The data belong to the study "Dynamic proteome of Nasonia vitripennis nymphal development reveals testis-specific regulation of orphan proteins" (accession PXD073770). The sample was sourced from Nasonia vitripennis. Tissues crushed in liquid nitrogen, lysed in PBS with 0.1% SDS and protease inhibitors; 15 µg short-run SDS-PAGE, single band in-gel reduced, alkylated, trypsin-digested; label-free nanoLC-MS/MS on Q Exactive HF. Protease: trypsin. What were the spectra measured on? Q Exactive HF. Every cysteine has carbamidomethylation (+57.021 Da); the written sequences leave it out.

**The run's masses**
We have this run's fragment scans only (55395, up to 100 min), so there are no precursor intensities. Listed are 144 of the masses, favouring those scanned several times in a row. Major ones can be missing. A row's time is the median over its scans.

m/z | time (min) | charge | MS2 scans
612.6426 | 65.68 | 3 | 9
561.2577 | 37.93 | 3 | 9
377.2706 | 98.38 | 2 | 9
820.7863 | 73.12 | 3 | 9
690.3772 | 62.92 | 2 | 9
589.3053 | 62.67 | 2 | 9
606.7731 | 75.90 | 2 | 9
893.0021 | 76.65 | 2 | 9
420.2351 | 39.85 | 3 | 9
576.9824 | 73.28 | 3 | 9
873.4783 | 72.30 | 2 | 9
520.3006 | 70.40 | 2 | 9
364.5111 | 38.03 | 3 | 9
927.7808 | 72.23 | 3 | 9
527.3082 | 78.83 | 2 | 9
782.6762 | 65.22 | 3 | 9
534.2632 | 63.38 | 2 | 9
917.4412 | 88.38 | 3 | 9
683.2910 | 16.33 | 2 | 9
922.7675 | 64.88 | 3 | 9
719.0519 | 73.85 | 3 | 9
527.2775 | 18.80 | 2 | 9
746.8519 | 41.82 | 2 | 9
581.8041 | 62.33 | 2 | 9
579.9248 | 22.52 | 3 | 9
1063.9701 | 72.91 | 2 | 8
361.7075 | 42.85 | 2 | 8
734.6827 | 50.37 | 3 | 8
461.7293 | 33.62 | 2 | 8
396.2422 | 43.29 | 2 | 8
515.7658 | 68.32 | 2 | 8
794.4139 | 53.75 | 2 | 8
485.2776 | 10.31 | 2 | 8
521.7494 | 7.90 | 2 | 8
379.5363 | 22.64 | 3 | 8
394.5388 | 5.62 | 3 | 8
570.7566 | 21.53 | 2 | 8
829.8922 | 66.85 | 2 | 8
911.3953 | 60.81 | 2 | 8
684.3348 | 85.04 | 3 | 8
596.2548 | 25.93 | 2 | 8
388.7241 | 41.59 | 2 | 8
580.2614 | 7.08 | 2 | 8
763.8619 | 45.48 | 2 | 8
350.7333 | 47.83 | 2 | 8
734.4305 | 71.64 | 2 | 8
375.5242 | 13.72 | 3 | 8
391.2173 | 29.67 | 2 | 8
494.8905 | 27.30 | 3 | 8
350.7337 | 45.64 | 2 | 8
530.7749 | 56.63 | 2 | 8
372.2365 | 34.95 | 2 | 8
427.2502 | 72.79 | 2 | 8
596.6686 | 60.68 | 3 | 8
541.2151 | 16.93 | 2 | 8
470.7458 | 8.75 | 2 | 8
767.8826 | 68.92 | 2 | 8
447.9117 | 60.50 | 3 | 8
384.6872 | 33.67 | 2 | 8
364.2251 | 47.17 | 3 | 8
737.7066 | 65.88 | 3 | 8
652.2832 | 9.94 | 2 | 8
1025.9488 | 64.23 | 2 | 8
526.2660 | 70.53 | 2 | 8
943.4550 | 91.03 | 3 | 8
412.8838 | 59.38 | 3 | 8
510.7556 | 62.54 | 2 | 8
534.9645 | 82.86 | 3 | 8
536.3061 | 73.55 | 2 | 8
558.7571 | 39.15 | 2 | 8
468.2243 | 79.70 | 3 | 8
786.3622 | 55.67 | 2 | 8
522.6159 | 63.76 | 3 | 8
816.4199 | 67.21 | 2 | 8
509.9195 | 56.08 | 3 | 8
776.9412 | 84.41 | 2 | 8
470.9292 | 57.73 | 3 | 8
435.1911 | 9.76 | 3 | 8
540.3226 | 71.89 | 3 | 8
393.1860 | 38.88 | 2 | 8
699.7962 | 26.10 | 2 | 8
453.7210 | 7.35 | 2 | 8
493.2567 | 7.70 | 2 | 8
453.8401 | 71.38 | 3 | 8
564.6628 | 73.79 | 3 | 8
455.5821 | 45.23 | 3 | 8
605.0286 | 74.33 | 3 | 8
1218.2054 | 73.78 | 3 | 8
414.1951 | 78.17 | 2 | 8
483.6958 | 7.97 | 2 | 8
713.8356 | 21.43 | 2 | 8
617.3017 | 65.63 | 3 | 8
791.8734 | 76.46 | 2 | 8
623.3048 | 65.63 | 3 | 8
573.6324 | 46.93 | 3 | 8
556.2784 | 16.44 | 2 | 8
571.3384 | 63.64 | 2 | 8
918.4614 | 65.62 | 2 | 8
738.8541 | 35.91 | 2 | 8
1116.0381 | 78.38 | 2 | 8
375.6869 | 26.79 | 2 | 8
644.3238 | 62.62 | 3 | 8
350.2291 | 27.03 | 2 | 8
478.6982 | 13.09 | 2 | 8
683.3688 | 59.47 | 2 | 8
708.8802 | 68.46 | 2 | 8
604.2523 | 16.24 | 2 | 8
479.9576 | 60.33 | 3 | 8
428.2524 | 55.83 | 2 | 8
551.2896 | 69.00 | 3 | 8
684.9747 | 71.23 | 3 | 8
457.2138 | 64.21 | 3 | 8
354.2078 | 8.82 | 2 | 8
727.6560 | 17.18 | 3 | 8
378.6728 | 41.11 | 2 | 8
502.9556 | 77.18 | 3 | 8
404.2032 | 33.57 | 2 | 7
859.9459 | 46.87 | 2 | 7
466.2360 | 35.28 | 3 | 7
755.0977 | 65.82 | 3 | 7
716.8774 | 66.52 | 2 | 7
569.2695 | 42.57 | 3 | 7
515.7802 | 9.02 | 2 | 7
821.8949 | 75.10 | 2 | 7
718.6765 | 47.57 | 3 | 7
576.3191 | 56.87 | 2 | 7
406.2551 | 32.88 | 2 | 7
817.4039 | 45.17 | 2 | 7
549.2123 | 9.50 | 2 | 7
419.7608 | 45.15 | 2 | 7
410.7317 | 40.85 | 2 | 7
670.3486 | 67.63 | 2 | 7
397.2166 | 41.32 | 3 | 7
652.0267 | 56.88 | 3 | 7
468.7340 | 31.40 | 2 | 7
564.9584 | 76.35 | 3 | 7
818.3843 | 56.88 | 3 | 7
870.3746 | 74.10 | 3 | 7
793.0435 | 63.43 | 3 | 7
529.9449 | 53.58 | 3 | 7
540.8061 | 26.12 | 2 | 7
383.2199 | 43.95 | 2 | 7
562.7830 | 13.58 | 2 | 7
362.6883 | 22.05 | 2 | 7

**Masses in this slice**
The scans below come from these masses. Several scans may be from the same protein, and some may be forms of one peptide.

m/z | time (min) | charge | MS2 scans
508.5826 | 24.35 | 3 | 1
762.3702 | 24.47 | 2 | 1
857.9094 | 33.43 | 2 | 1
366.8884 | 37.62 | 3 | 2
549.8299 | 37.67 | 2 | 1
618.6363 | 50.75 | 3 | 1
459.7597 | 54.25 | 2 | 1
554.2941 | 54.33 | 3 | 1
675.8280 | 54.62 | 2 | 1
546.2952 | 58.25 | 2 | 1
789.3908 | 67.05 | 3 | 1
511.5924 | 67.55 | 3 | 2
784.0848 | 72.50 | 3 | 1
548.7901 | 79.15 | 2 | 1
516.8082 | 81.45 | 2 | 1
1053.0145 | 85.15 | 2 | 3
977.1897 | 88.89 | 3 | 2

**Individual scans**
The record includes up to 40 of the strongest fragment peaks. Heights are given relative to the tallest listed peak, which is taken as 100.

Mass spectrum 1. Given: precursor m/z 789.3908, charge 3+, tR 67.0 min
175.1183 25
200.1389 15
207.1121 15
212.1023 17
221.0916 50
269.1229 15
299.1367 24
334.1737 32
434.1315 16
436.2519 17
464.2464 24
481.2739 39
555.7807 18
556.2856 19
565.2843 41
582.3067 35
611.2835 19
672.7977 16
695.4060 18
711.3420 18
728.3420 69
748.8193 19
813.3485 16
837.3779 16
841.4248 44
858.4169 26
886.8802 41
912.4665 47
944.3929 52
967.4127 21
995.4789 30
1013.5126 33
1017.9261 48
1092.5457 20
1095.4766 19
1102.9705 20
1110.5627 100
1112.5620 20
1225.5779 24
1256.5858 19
Potential peptides:
#1 VGPNITLQGNM[Oxidation]DPTALYSTTEK: 90%
Source protein: Uroporphyrinogen decarboxylase (A0A7M7J0D0)
Peak identities: 212.1023 = PN internal | 269.1229 = GPN internal | 434.1315 = GNM[Oxidation]D internal | 464.2464 = b(5)-NH3 | 481.2739 = b(5) | 555.7807 = y(10)(2+) | 556.2856 = y(10)(2+) M+1 | 565.2843 = y(5) | 695.4060 = b(7) | 728.3420 = y(6) | 841.4248 = y(7) | 912.4665 = y(8) | 1013.5126 = y(9) | 1092.5457 = y(10)-H2O | 1110.5627 = y(10) | 1225.5779 = y(11) | 1256.5858 = b(12)

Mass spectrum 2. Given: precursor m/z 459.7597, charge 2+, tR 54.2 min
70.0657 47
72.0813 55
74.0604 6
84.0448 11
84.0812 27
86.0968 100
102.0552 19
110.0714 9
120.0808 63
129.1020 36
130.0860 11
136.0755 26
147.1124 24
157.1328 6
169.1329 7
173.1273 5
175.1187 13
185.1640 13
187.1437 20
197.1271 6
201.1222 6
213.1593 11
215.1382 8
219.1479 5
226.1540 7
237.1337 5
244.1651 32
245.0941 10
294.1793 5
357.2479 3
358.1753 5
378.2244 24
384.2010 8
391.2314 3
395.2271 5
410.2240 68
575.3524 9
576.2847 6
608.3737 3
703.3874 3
Potential peptides:
#1 VPM[Oxidation]IAFPK: 99%
Source protein: Uroporphyrinogen decarboxylase (A0A7M7J0D0)
Peak identities: 70.0657 = immonium P | 72.0813 = immonium V | 84.0812 = immonium K-NH3 | 86.0968 = immonium L/I | 120.0808 = immonium F | 129.1020 = y(1)-H2O | 130.0860 = y(1)-NH3 | 147.1124 = y(1) | 169.1329 = a(2) | 197.1271 = b(2) | 226.1540 = y(2)-H2O | 244.1651 = y(2) | 245.0941 = PM[Oxidation] internal | 358.1753 = PM[Oxidation]I internal | 378.2244 = y(7)-CH4SO(2+) | 391.2314 = y(3) | 410.2240 = y(7)(2+) | 575.3524 = y(5) | 576.2847 = PM[Oxidation]IAF internal

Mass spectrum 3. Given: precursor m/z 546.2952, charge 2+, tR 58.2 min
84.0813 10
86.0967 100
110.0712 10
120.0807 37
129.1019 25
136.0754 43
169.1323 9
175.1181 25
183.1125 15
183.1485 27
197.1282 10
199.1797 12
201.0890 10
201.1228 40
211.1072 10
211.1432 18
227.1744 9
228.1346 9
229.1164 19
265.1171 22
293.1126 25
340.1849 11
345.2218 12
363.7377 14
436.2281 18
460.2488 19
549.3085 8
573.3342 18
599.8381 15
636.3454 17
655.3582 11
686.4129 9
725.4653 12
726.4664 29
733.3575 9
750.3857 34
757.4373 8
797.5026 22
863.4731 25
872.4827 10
Potential peptides:
#1 EVINSIFNR: 99%
Source protein: Phosphoglucomutase-2 (100117450, A0A7M7LLI5)
Peak identities: 86.0967 = immonium L/I | 120.0807 = immonium F | 175.1181 = y(1) | 201.1228 = a(2) | 211.1072 = b(2)-H2O | 228.1346 = IN internal | 229.1164 = b(2) | 436.2281 = y(3) | 549.3085 = y(4) | 636.3454 = y(5) | 733.3575 = y(6)-NH3 | 750.3857 = y(6) | 863.4731 = y(7)
Looks chimeric with: VPIEPTKDALLDVAR, charge 3, m/z 546.31; its peaks: 197.1282 = b(2) | 345.2218 = y(3) | 460.2488 = y(4) | 573.3342 = y(5) | 686.4129 = y(6) | 872.4827 = y(8)

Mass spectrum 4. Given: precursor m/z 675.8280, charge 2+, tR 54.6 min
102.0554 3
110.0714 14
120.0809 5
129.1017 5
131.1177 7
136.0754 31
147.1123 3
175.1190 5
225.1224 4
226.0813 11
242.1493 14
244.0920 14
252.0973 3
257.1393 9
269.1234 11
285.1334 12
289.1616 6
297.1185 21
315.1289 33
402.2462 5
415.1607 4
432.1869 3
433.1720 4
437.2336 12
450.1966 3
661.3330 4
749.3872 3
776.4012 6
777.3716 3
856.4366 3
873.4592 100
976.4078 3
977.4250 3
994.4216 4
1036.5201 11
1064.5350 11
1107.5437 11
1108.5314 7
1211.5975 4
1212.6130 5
Potential peptides:
#1 ENAYPTCILGGR: 99%
Source protein: Phosphoglucomutase-2 (100117450, A0A7M7LLI5)
Peak identities: 102.0554 = a(1) | 136.0754 = immonium Y | 175.1190 = y(1) | 226.0813 = b(2)-H2O | 244.0920 = b(2) | 289.1616 = y(3) | 297.1185 = b(3)-H2O | 315.1289 = b(3) | 402.2462 = y(4) | 437.2336 = y(8)(2+) | 776.4012 = y(7) | 856.4366 = y(8)-NH3 | 873.4592 = y(8) | 1036.5201 = y(9)

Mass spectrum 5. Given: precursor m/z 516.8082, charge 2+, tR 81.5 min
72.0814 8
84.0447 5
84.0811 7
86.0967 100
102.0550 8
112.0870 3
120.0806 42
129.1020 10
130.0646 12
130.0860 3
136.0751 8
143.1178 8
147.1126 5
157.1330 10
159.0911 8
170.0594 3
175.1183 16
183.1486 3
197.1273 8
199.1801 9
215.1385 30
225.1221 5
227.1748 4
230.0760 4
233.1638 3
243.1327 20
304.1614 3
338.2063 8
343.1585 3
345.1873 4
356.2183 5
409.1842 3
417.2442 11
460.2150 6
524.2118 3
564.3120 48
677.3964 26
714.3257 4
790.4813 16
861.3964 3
Potential peptides:
#1 ELLIFLER: 99%
Source protein: AP-1 complex subunit gamma (A0A7M7M1Q0)
Peak identities: 84.0447 = immonium E-H2O | 86.0967 = immonium L/I | 102.0550 = a(1) | 112.0870 = immonium R-NH3 | 120.0806 = immonium F | 175.1183 = y(1) | 199.1801 = LL-CO internal | 215.1385 = a(2) | 225.1221 = b(2)-H2O | 227.1748 = LL internal | 243.1327 = b(2) | 304.1614 = y(2) | 338.2063 = b(3)-H2O | 356.2183 = b(3) | 417.2442 = y(3) | 564.3120 = y(4) | 677.3964 = y(5) | 790.4813 = y(6)

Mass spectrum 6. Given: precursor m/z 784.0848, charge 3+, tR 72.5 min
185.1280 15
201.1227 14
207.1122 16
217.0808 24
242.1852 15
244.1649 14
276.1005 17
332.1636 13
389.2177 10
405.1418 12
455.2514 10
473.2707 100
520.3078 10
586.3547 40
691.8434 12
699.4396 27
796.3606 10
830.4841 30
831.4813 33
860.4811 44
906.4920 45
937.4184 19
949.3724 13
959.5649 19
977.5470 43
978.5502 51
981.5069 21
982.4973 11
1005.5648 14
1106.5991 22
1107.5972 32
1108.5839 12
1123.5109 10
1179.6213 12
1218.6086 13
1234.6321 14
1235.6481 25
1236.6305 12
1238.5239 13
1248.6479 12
Potential peptides:
#1 LKM[Oxidation]PDVDKDLGYVGEAITLTR: 90%
Source protein: Uroporphyrinogen decarboxylase (A0A7M7J0D0)
Peak identities: 242.1852 = b(2) | 389.2177 = b(3) | 473.2707 = y(4)-NH3 | 586.3547 = y(5)-NH3 | 860.4811 = y(8) | 959.5649 = y(9) | 981.5069 = b(18)(2+) | 1107.5972 = b(10)-CH4SO | 1179.6213 = y(11)

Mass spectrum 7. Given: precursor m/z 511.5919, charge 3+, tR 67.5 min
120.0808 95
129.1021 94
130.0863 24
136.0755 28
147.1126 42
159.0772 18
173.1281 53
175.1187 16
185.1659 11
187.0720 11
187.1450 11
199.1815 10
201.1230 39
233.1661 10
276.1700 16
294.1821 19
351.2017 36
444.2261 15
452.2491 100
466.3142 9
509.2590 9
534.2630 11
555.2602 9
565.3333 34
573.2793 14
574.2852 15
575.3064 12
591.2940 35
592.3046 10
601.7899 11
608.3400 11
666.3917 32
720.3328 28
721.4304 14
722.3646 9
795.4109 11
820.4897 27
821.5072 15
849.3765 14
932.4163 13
Potential peptides:
#1 EGFKFEETLTGFK: 99%
Source protein: Phosphoglucomutase-2 (100117450, A0A7M7LLI5)
Peak identities: 120.0808 = immonium F | 129.1021 = y(1)-H2O | 130.0863 = y(1)-NH3 | 147.1126 = y(1) | 159.0772 = a(2) | 187.0720 = b(2) | 276.1700 = y(2)-H2O | 294.1821 = y(2) | 351.2017 = y(3) | 444.2261 = b(4)-H2O | 452.2491 = y(4) | 565.3333 = y(5) | 591.2940 = b(5)-H2O | 666.3917 = y(6) | 720.3328 = b(6)-H2O | 795.4109 = y(7) | 849.3765 = b(7)-H2O

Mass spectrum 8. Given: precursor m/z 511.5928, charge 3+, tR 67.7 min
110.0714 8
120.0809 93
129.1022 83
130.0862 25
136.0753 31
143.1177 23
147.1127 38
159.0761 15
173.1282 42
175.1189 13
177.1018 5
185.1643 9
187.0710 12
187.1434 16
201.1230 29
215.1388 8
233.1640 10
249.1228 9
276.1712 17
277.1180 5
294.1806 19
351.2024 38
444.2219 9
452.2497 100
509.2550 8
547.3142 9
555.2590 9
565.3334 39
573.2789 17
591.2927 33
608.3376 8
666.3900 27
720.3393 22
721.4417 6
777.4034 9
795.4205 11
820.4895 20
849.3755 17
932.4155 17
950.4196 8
The same precursor as scan 7 and at about the same time. The peaks in common include scan 7's b(2), y(1), y(2), y(3), y(4), y(5) and y(7).
Potential peptides:
#1 EGFKFEETLTGFK: 99%
Source protein: Phosphoglucomutase-2 (100117450, A0A7M7LLI5)
Peak identities: 120.0809 = immonium F | 129.1022 = y(1)-H2O | 130.0862 = y(1)-NH3 | 147.1127 = y(1) | 159.0761 = a(2) | 187.0710 = b(2) | 187.1434 = TL-CO internal | 215.1388 = TL internal | 249.1228 = FE-CO internal | 276.1712 = y(2)-H2O | 277.1180 = FE internal | 294.1806 = y(2) | 351.2024 = y(3) | 444.2219 = b(4)-H2O | 452.2497 = y(4) | 565.3334 = y(5) | 591.2927 = b(5)-H2O | 720.3393 = b(6)-H2O | 795.4205 = y(7) | 849.3755 = b(7)-H2O | 950.4196 = b(8)-H2O

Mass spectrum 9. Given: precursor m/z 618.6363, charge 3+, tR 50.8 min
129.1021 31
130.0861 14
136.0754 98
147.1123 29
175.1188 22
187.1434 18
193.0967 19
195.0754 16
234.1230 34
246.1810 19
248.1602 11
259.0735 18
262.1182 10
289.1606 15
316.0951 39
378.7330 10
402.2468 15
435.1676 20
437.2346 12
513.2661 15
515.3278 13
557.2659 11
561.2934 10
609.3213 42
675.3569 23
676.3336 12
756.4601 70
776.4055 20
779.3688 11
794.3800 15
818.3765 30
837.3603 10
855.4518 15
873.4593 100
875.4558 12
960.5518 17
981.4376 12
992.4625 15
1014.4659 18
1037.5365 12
Compared with scan 4, the neutral mass is about 503.25 Da heavier. Shared peaks include scan 4's y(1), y(3), y(4), y(7), y(8) and y(8)(2+). Shifted by that mass: that scan's b(3) to 818.3765 (b(8) here).
Potential peptides:
#1 NFGGKENAYPTCILGGR: 99%
Source protein: Phosphoglucomutase-2 (100117450, A0A7M7LLI5)
Peak identities: 136.0754 = immonium Y | 175.1188 = y(1) | 234.1230 = a(2) | 262.1182 = b(2) | 289.1606 = y(3) | 402.2468 = y(4) | 437.2346 = y(8)(2+) | 515.3278 = y(5) | 675.3569 = y(6) | 776.4055 = y(7) | 818.3765 = b(8) | 855.4518 = y(8)-H2O | 873.4593 = y(8) | 981.4376 = b(9)

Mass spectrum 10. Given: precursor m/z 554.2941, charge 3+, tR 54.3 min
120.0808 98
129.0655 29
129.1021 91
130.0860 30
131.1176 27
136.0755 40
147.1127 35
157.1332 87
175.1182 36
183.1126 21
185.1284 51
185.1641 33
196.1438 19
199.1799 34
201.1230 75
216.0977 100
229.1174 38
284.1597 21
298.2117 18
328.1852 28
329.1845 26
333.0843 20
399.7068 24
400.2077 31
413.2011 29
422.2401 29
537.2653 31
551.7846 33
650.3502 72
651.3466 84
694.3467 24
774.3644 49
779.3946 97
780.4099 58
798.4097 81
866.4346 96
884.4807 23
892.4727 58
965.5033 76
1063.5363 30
Potential peptides:
#1 KEGFKFEETLTGFK: 60%
#2 something unlisted: 40%
Source protein: Phosphoglucomutase-2 (100117450, A0A7M7LLI5), if the peptide is right
Peak identities: 120.0808 = immonium F | 129.1021 = y(1)-H2O | 130.0860 = y(1)-NH3 | 147.1127 = y(1) | 866.4346 = b(7)
Looks chimeric with: TNLEIDGFAK, charge 2, m/z 554.29; its peaks: 216.0977 = b(2) | 329.1845 = b(3) | 422.2401 = y(4) | 537.2653 = y(5) | 650.3502 = y(6) | 779.3946 = y(7) | 892.4727 = y(8)

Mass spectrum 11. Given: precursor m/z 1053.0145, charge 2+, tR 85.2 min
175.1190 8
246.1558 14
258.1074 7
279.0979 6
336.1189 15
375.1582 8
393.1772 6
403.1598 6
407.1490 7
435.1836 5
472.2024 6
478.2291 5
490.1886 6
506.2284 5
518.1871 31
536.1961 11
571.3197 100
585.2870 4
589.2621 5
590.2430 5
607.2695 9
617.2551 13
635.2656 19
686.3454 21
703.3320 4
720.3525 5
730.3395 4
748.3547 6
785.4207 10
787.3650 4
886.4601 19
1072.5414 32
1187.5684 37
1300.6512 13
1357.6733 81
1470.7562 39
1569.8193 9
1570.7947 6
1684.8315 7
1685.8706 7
Potential peptides:
#1 EAGYDVIGLDWTVDPVEAR: 99%
Source protein: Uroporphyrinogen decarboxylase (A0A7M7J0D0)
Peak identities: 175.1190 = y(1) | 246.1558 = y(2) | 258.1074 = b(3) | 279.0979 = YD internal | 336.1189 = GYD internal | 403.1598 = b(4)-H2O | 435.1836 = GYDV internal | 518.1871 = b(5)-H2O | 536.1961 = b(5) | 571.3197 = y(5) | 585.2870 = y(10)-H2O(2+) | 607.2695 = a(6) | 617.2551 = b(6)-H2O | 635.2656 = b(6) | 686.3454 = y(6) | 720.3525 = a(7) | 730.3395 = b(7)-H2O | 748.3547 = b(7) | 785.4207 = y(7) | 787.3650 = b(8)-H2O | 886.4601 = y(8) | 1072.5414 = y(9) | 1187.5684 = y(10) | 1300.6512 = y(11) | 1357.6733 = y(12) | 1470.7562 = y(13) | 1569.8193 = y(14)

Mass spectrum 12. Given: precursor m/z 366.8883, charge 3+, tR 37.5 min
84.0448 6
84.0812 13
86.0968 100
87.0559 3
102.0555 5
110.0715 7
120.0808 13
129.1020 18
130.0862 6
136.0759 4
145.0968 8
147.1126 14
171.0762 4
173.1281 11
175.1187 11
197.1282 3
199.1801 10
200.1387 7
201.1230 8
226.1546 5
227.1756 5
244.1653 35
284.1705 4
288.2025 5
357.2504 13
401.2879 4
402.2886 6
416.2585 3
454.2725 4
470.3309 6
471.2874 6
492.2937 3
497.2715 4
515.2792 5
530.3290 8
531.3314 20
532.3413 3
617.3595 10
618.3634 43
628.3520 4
Potential peptides:
#1 AKLDSLNIPK: 99%
Source protein: Uroporphyrinogen decarboxylase (A0A7M7J0D0)
Peak identities: 84.0812 = immonium K-NH3 | 86.0968 = immonium L/I | 87.0559 = immonium N | 129.1020 = y(1)-H2O | 130.0862 = y(1)-NH3 | 147.1126 = y(1) | 173.1281 = SL-CO internal | 200.1387 = b(2) | 201.1230 = SL internal | 226.1546 = y(2)-H2O | 244.1653 = y(2) | 357.2504 = y(3) | 454.2725 = y(4)-NH3 | 471.2874 = y(4) | 497.2715 = b(5)-H2O | 515.2792 = b(5)

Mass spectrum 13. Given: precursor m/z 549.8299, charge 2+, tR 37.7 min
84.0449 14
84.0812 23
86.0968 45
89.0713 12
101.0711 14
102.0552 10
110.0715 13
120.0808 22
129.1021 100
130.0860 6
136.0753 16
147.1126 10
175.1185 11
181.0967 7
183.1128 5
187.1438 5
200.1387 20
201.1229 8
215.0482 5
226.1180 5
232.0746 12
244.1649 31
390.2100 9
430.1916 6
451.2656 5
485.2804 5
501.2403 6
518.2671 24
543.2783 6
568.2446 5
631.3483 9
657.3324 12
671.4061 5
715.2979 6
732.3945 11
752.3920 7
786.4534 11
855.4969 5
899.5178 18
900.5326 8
The same neutral mass as scan 12, in a different charge state and at about the same time. Shared peaks include that scan's b(2), y(1) and y(2).
Potential peptides:
#1 AKLDSLNIPK: 90%
Source protein: Uroporphyrinogen decarboxylase (A0A7M7J0D0)
Peak identities: 84.0812 = immonium K-NH3 | 86.0968 = immonium L/I | 129.1021 = y(1)-H2O | 130.0860 = y(1)-NH3 | 147.1126 = y(1) | 183.1128 = b(2)-NH3 | 200.1387 = b(2) | 244.1649 = y(2) | 430.1916 = DSLN internal | 671.4061 = y(6) | 855.4969 = b(8) | 899.5178 = y(8)
Looks chimeric with: KYEM[Oxidation]FAQTLQQSR, charge 3, m/z 549.27; its peaks: 175.1185 = y(1) | 390.2100 = y(3) | 518.2671 = y(4) | 568.2446 = b(4) | 631.3483 = y(5) | 732.3945 = y(6)

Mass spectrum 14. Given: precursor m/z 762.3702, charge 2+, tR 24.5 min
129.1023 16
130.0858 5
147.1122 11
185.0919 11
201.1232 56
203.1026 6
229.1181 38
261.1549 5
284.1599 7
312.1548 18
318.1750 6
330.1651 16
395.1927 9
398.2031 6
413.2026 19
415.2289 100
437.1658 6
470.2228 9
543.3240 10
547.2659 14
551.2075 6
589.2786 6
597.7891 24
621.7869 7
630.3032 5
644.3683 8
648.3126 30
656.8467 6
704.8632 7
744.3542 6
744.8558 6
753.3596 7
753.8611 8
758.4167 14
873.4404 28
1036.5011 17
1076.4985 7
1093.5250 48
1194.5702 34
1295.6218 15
Potential peptides:
#1 DLTTGYDNTKPGNK: 99%
Source protein: Phosphoglucomutase-2 (100117450, A0A7M7LLI5)
Peak identities: 129.1023 = y(1)-H2O | 130.0858 = y(1)-NH3 | 147.1122 = y(1) | 185.0919 = TT-H2O internal | 201.1232 = a(2) | 203.1026 = TT internal | 229.1181 = b(2) | 261.1549 = y(2) | 312.1548 = b(3)-H2O | 318.1750 = y(3) | 330.1651 = b(3) | 398.2031 = y(4)-NH3 | 413.2026 = b(4)-H2O | 415.2289 = y(4) | 437.1658 = TGYD internal | 470.2228 = b(5)-H2O | 543.3240 = y(5) | 547.2659 = y(10)(2+) | 589.2786 = y(11)-NH3(2+) | 597.7891 = y(11)(2+) | 644.3683 = y(6) | 648.3126 = y(12)(2+) | 753.3596 = parent-H2O(2+) | 753.8611 = parent-NH3(2+) | 758.4167 = y(7) | 873.4404 = y(8) | 1036.5011 = y(9) | 1076.4985 = y(10)-NH3 | 1093.5250 = y(10) | 1194.5702 = y(11) | 1295.6218 = y(12)

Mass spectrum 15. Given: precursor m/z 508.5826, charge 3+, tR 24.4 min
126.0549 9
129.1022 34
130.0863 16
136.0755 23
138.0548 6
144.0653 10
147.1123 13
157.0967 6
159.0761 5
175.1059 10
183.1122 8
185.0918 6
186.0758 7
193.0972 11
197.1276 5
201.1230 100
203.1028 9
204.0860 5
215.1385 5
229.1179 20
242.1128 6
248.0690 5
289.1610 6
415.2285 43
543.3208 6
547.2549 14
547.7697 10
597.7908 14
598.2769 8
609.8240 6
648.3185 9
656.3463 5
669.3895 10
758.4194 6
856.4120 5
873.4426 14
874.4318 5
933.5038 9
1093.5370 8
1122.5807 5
Same neutral mass as scan 14, at another charge and at about the same time. Recurring here: that scan's y(1), y(4), y(5), y(7), y(8), y(10), y(11)(2+) and y(12)(2+).
Potential peptides:
#1 DLTTGYDNTKPGNK: 99%
Source protein: Phosphoglucomutase-2 (100117450, A0A7M7LLI5)
Peak identities: 129.1022 = y(1)-H2O | 130.0863 = y(1)-NH3 | 136.0755 = immonium Y | 147.1123 = y(1) | 159.0761 = TG internal | 175.1059 = TT-CO internal | 185.0918 = TT-H2O internal | 197.1276 = LT-H2O internal | 201.1230 = a(2) | 203.1028 = TT internal | 215.1385 = LT internal | 229.1179 = b(2) | 415.2285 = y(4) | 543.3208 = y(5) | 597.7908 = y(11)(2+) | 648.3185 = y(12)(2+) | 758.4194 = y(7) | 856.4120 = y(8)-NH3 | 873.4426 = y(8) | 1093.5370 = y(10)

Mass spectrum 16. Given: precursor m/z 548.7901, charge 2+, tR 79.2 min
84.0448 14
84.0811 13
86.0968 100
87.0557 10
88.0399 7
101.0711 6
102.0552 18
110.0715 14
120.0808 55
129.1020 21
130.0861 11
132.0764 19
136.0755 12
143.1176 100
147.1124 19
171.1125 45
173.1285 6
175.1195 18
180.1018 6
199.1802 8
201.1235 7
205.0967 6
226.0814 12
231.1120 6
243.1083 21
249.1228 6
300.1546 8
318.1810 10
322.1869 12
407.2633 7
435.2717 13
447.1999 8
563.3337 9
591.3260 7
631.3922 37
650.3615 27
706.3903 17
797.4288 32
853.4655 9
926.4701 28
Potential peptides:
#1 GIEFSQLFR: 90%
Source protein: AP-1 complex subunit gamma (A0A7M7M1Q0)
Peak identities: 84.0448 = immonium E-H2O | 86.0968 = immonium L/I | 101.0711 = immonium Q | 102.0552 = immonium E | 120.0808 = immonium F | 143.1176 = a(2) | 171.1125 = b(2) | 175.1195 = y(1) | 300.1546 = b(3) | 322.1869 = y(2) | 435.2717 = y(3) | 563.3337 = y(4) | 650.3615 = y(5) | 797.4288 = y(6) | 926.4701 = y(7)

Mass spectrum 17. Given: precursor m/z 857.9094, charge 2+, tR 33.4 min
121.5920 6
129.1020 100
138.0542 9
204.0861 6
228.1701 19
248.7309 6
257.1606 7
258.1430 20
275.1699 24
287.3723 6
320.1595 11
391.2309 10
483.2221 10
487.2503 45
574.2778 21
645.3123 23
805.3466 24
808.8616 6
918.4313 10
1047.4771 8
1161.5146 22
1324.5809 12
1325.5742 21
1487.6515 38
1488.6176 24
Potential peptides:
#1 VKYYNELCASPDQK: 99%
Source protein: Phosphoglucomutase-2 (100117450, A0A7M7LLI5)
Peak identities: 129.1020 = y(1)-H2O | 228.1701 = b(2) | 257.1606 = y(2)-H2O | 258.1430 = y(2)-NH3 | 275.1699 = y(2) | 391.2309 = b(3) | 487.2503 = y(4) | 574.2778 = y(5) | 645.3123 = y(6) | 805.3466 = y(7) | 918.4313 = y(8) | 1047.4771 = y(9) | 1161.5146 = y(10) | 1324.5809 = y(11) | 1487.6515 = y(12)

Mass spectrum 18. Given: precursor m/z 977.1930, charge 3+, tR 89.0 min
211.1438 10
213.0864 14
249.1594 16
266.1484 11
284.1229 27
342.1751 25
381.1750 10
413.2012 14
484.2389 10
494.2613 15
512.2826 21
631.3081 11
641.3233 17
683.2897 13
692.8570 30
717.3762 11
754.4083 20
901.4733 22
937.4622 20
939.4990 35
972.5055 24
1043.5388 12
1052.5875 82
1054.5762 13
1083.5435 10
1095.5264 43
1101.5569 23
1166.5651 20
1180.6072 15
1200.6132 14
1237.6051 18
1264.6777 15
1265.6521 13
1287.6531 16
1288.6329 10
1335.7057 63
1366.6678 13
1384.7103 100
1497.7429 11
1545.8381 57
Potential peptides:
#1 YIANLGHGILPDAPIPSVEAFIEGIHSV: 90%
Source protein: Uroporphyrinogen decarboxylase (A0A7M7J0D0)
Peak identities: 211.1438 = LP internal | 213.0864 = PD internal | 249.1594 = a(2) | 284.1229 = PDA internal | 342.1751 = y(3) | 381.1750 = PDAP internal | 413.2012 = PSVE internal | 484.2389 = PSVEA internal | 494.2613 = PDAPI internal | 512.2826 = y(5) | 631.3081 = PSVEAF internal | 641.3233 = y(6) | 692.8570 = y(13)(2+) | 754.4083 = y(7) | 901.4733 = y(8) | 939.4990 = b(9) | 972.5055 = y(9) | 1052.5875 = b(10) | 1083.5435 = y(10)-H2O | 1101.5569 = y(10) | 1200.6132 = y(11) | 1264.6777 = b(12) | 1287.6531 = y(12) | 1335.7057 = b(13) | 1384.7103 = y(13) | 1545.8381 = b(15)

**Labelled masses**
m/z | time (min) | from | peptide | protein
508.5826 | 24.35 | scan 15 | DLTTGYDNTKPGNK | Phosphoglucomutase-2 (A0A7M7LLI5)
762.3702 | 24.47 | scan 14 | DLTTGYDNTKPGNK | Phosphoglucomutase-2 (A0A7M7LLI5)
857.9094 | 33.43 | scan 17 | VKYYNELCASPDQK | Phosphoglucomutase-2 (A0A7M7LLI5)
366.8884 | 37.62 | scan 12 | AKLDSLNIPK | Uroporphyrinogen decarboxylase (A0A7M7J0D0)
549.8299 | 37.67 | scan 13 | AKLDSLNIPK | Uroporphyrinogen decarboxylase (A0A7M7J0D0)
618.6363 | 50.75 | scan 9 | NFGGKENAYPTCILGGR | Phosphoglucomutase-2 (A0A7M7LLI5)
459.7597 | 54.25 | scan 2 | VPM[Oxidation]IAFPK | Uroporphyrinogen decarboxylase (A0A7M7J0D0)
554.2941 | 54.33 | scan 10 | KEGFKFEETLTGFK (uncertain) | Phosphoglucomutase-2 (A0A7M7LLI5), if the peptide is right
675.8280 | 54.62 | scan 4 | ENAYPTCILGGR | Phosphoglucomutase-2 (A0A7M7LLI5)
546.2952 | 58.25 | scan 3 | EVINSIFNR | Phosphoglucomutase-2 (A0A7M7LLI5)
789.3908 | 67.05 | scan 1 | VGPNITLQGNM[Oxidation]DPTALYSTTEK | Uroporphyrinogen decarboxylase (A0A7M7J0D0)
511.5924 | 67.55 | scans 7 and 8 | EGFKFEETLTGFK | Phosphoglucomutase-2 (A0A7M7LLI5)
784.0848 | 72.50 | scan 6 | LKM[Oxidation]PDVDKDLGYVGEAITLTR | Uroporphyrinogen decarboxylase (A0A7M7J0D0)
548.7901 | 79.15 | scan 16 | GIEFSQLFR | AP-1 complex subunit gamma (A0A7M7M1Q0)
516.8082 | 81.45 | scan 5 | ELLIFLER | AP-1 complex subunit gamma (A0A7M7M1Q0)
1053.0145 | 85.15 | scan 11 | EAGYDVIGLDWTVDPVEAR | Uroporphyrinogen decarboxylase (A0A7M7J0D0)
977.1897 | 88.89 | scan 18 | YIANLGHGILPDAPIPSVEAFIEGIHSV | Uroporphyrinogen decarboxylase (A0A7M7J0D0)

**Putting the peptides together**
- Scans 1, 2, 6, 11, 12, 13 and 18: 6 peptides of Uroporphyrinogen decarboxylase (A0A7M7J0D0). These scans cover residues 196-216, 320-337, 350-368, 371-392 and 409-436 of its 436 residues.
- Scans 3, 4, 7, 8, 9, 14, 15 and 17: 6 peptides of Phosphoglucomutase-2 (100117450, A0A7M7LLI5). These scans cover residues 381-393, 478-486, 489-505, 513-526 and 559-572 of its 605 residues. Scan 10 may belong here too.
- Scans 5 and 16: 2 peptides of AP-1 complex subunit gamma (A0A7M7M1Q0). These scans cover residues 422-429 and 611-619 of its 881 residues.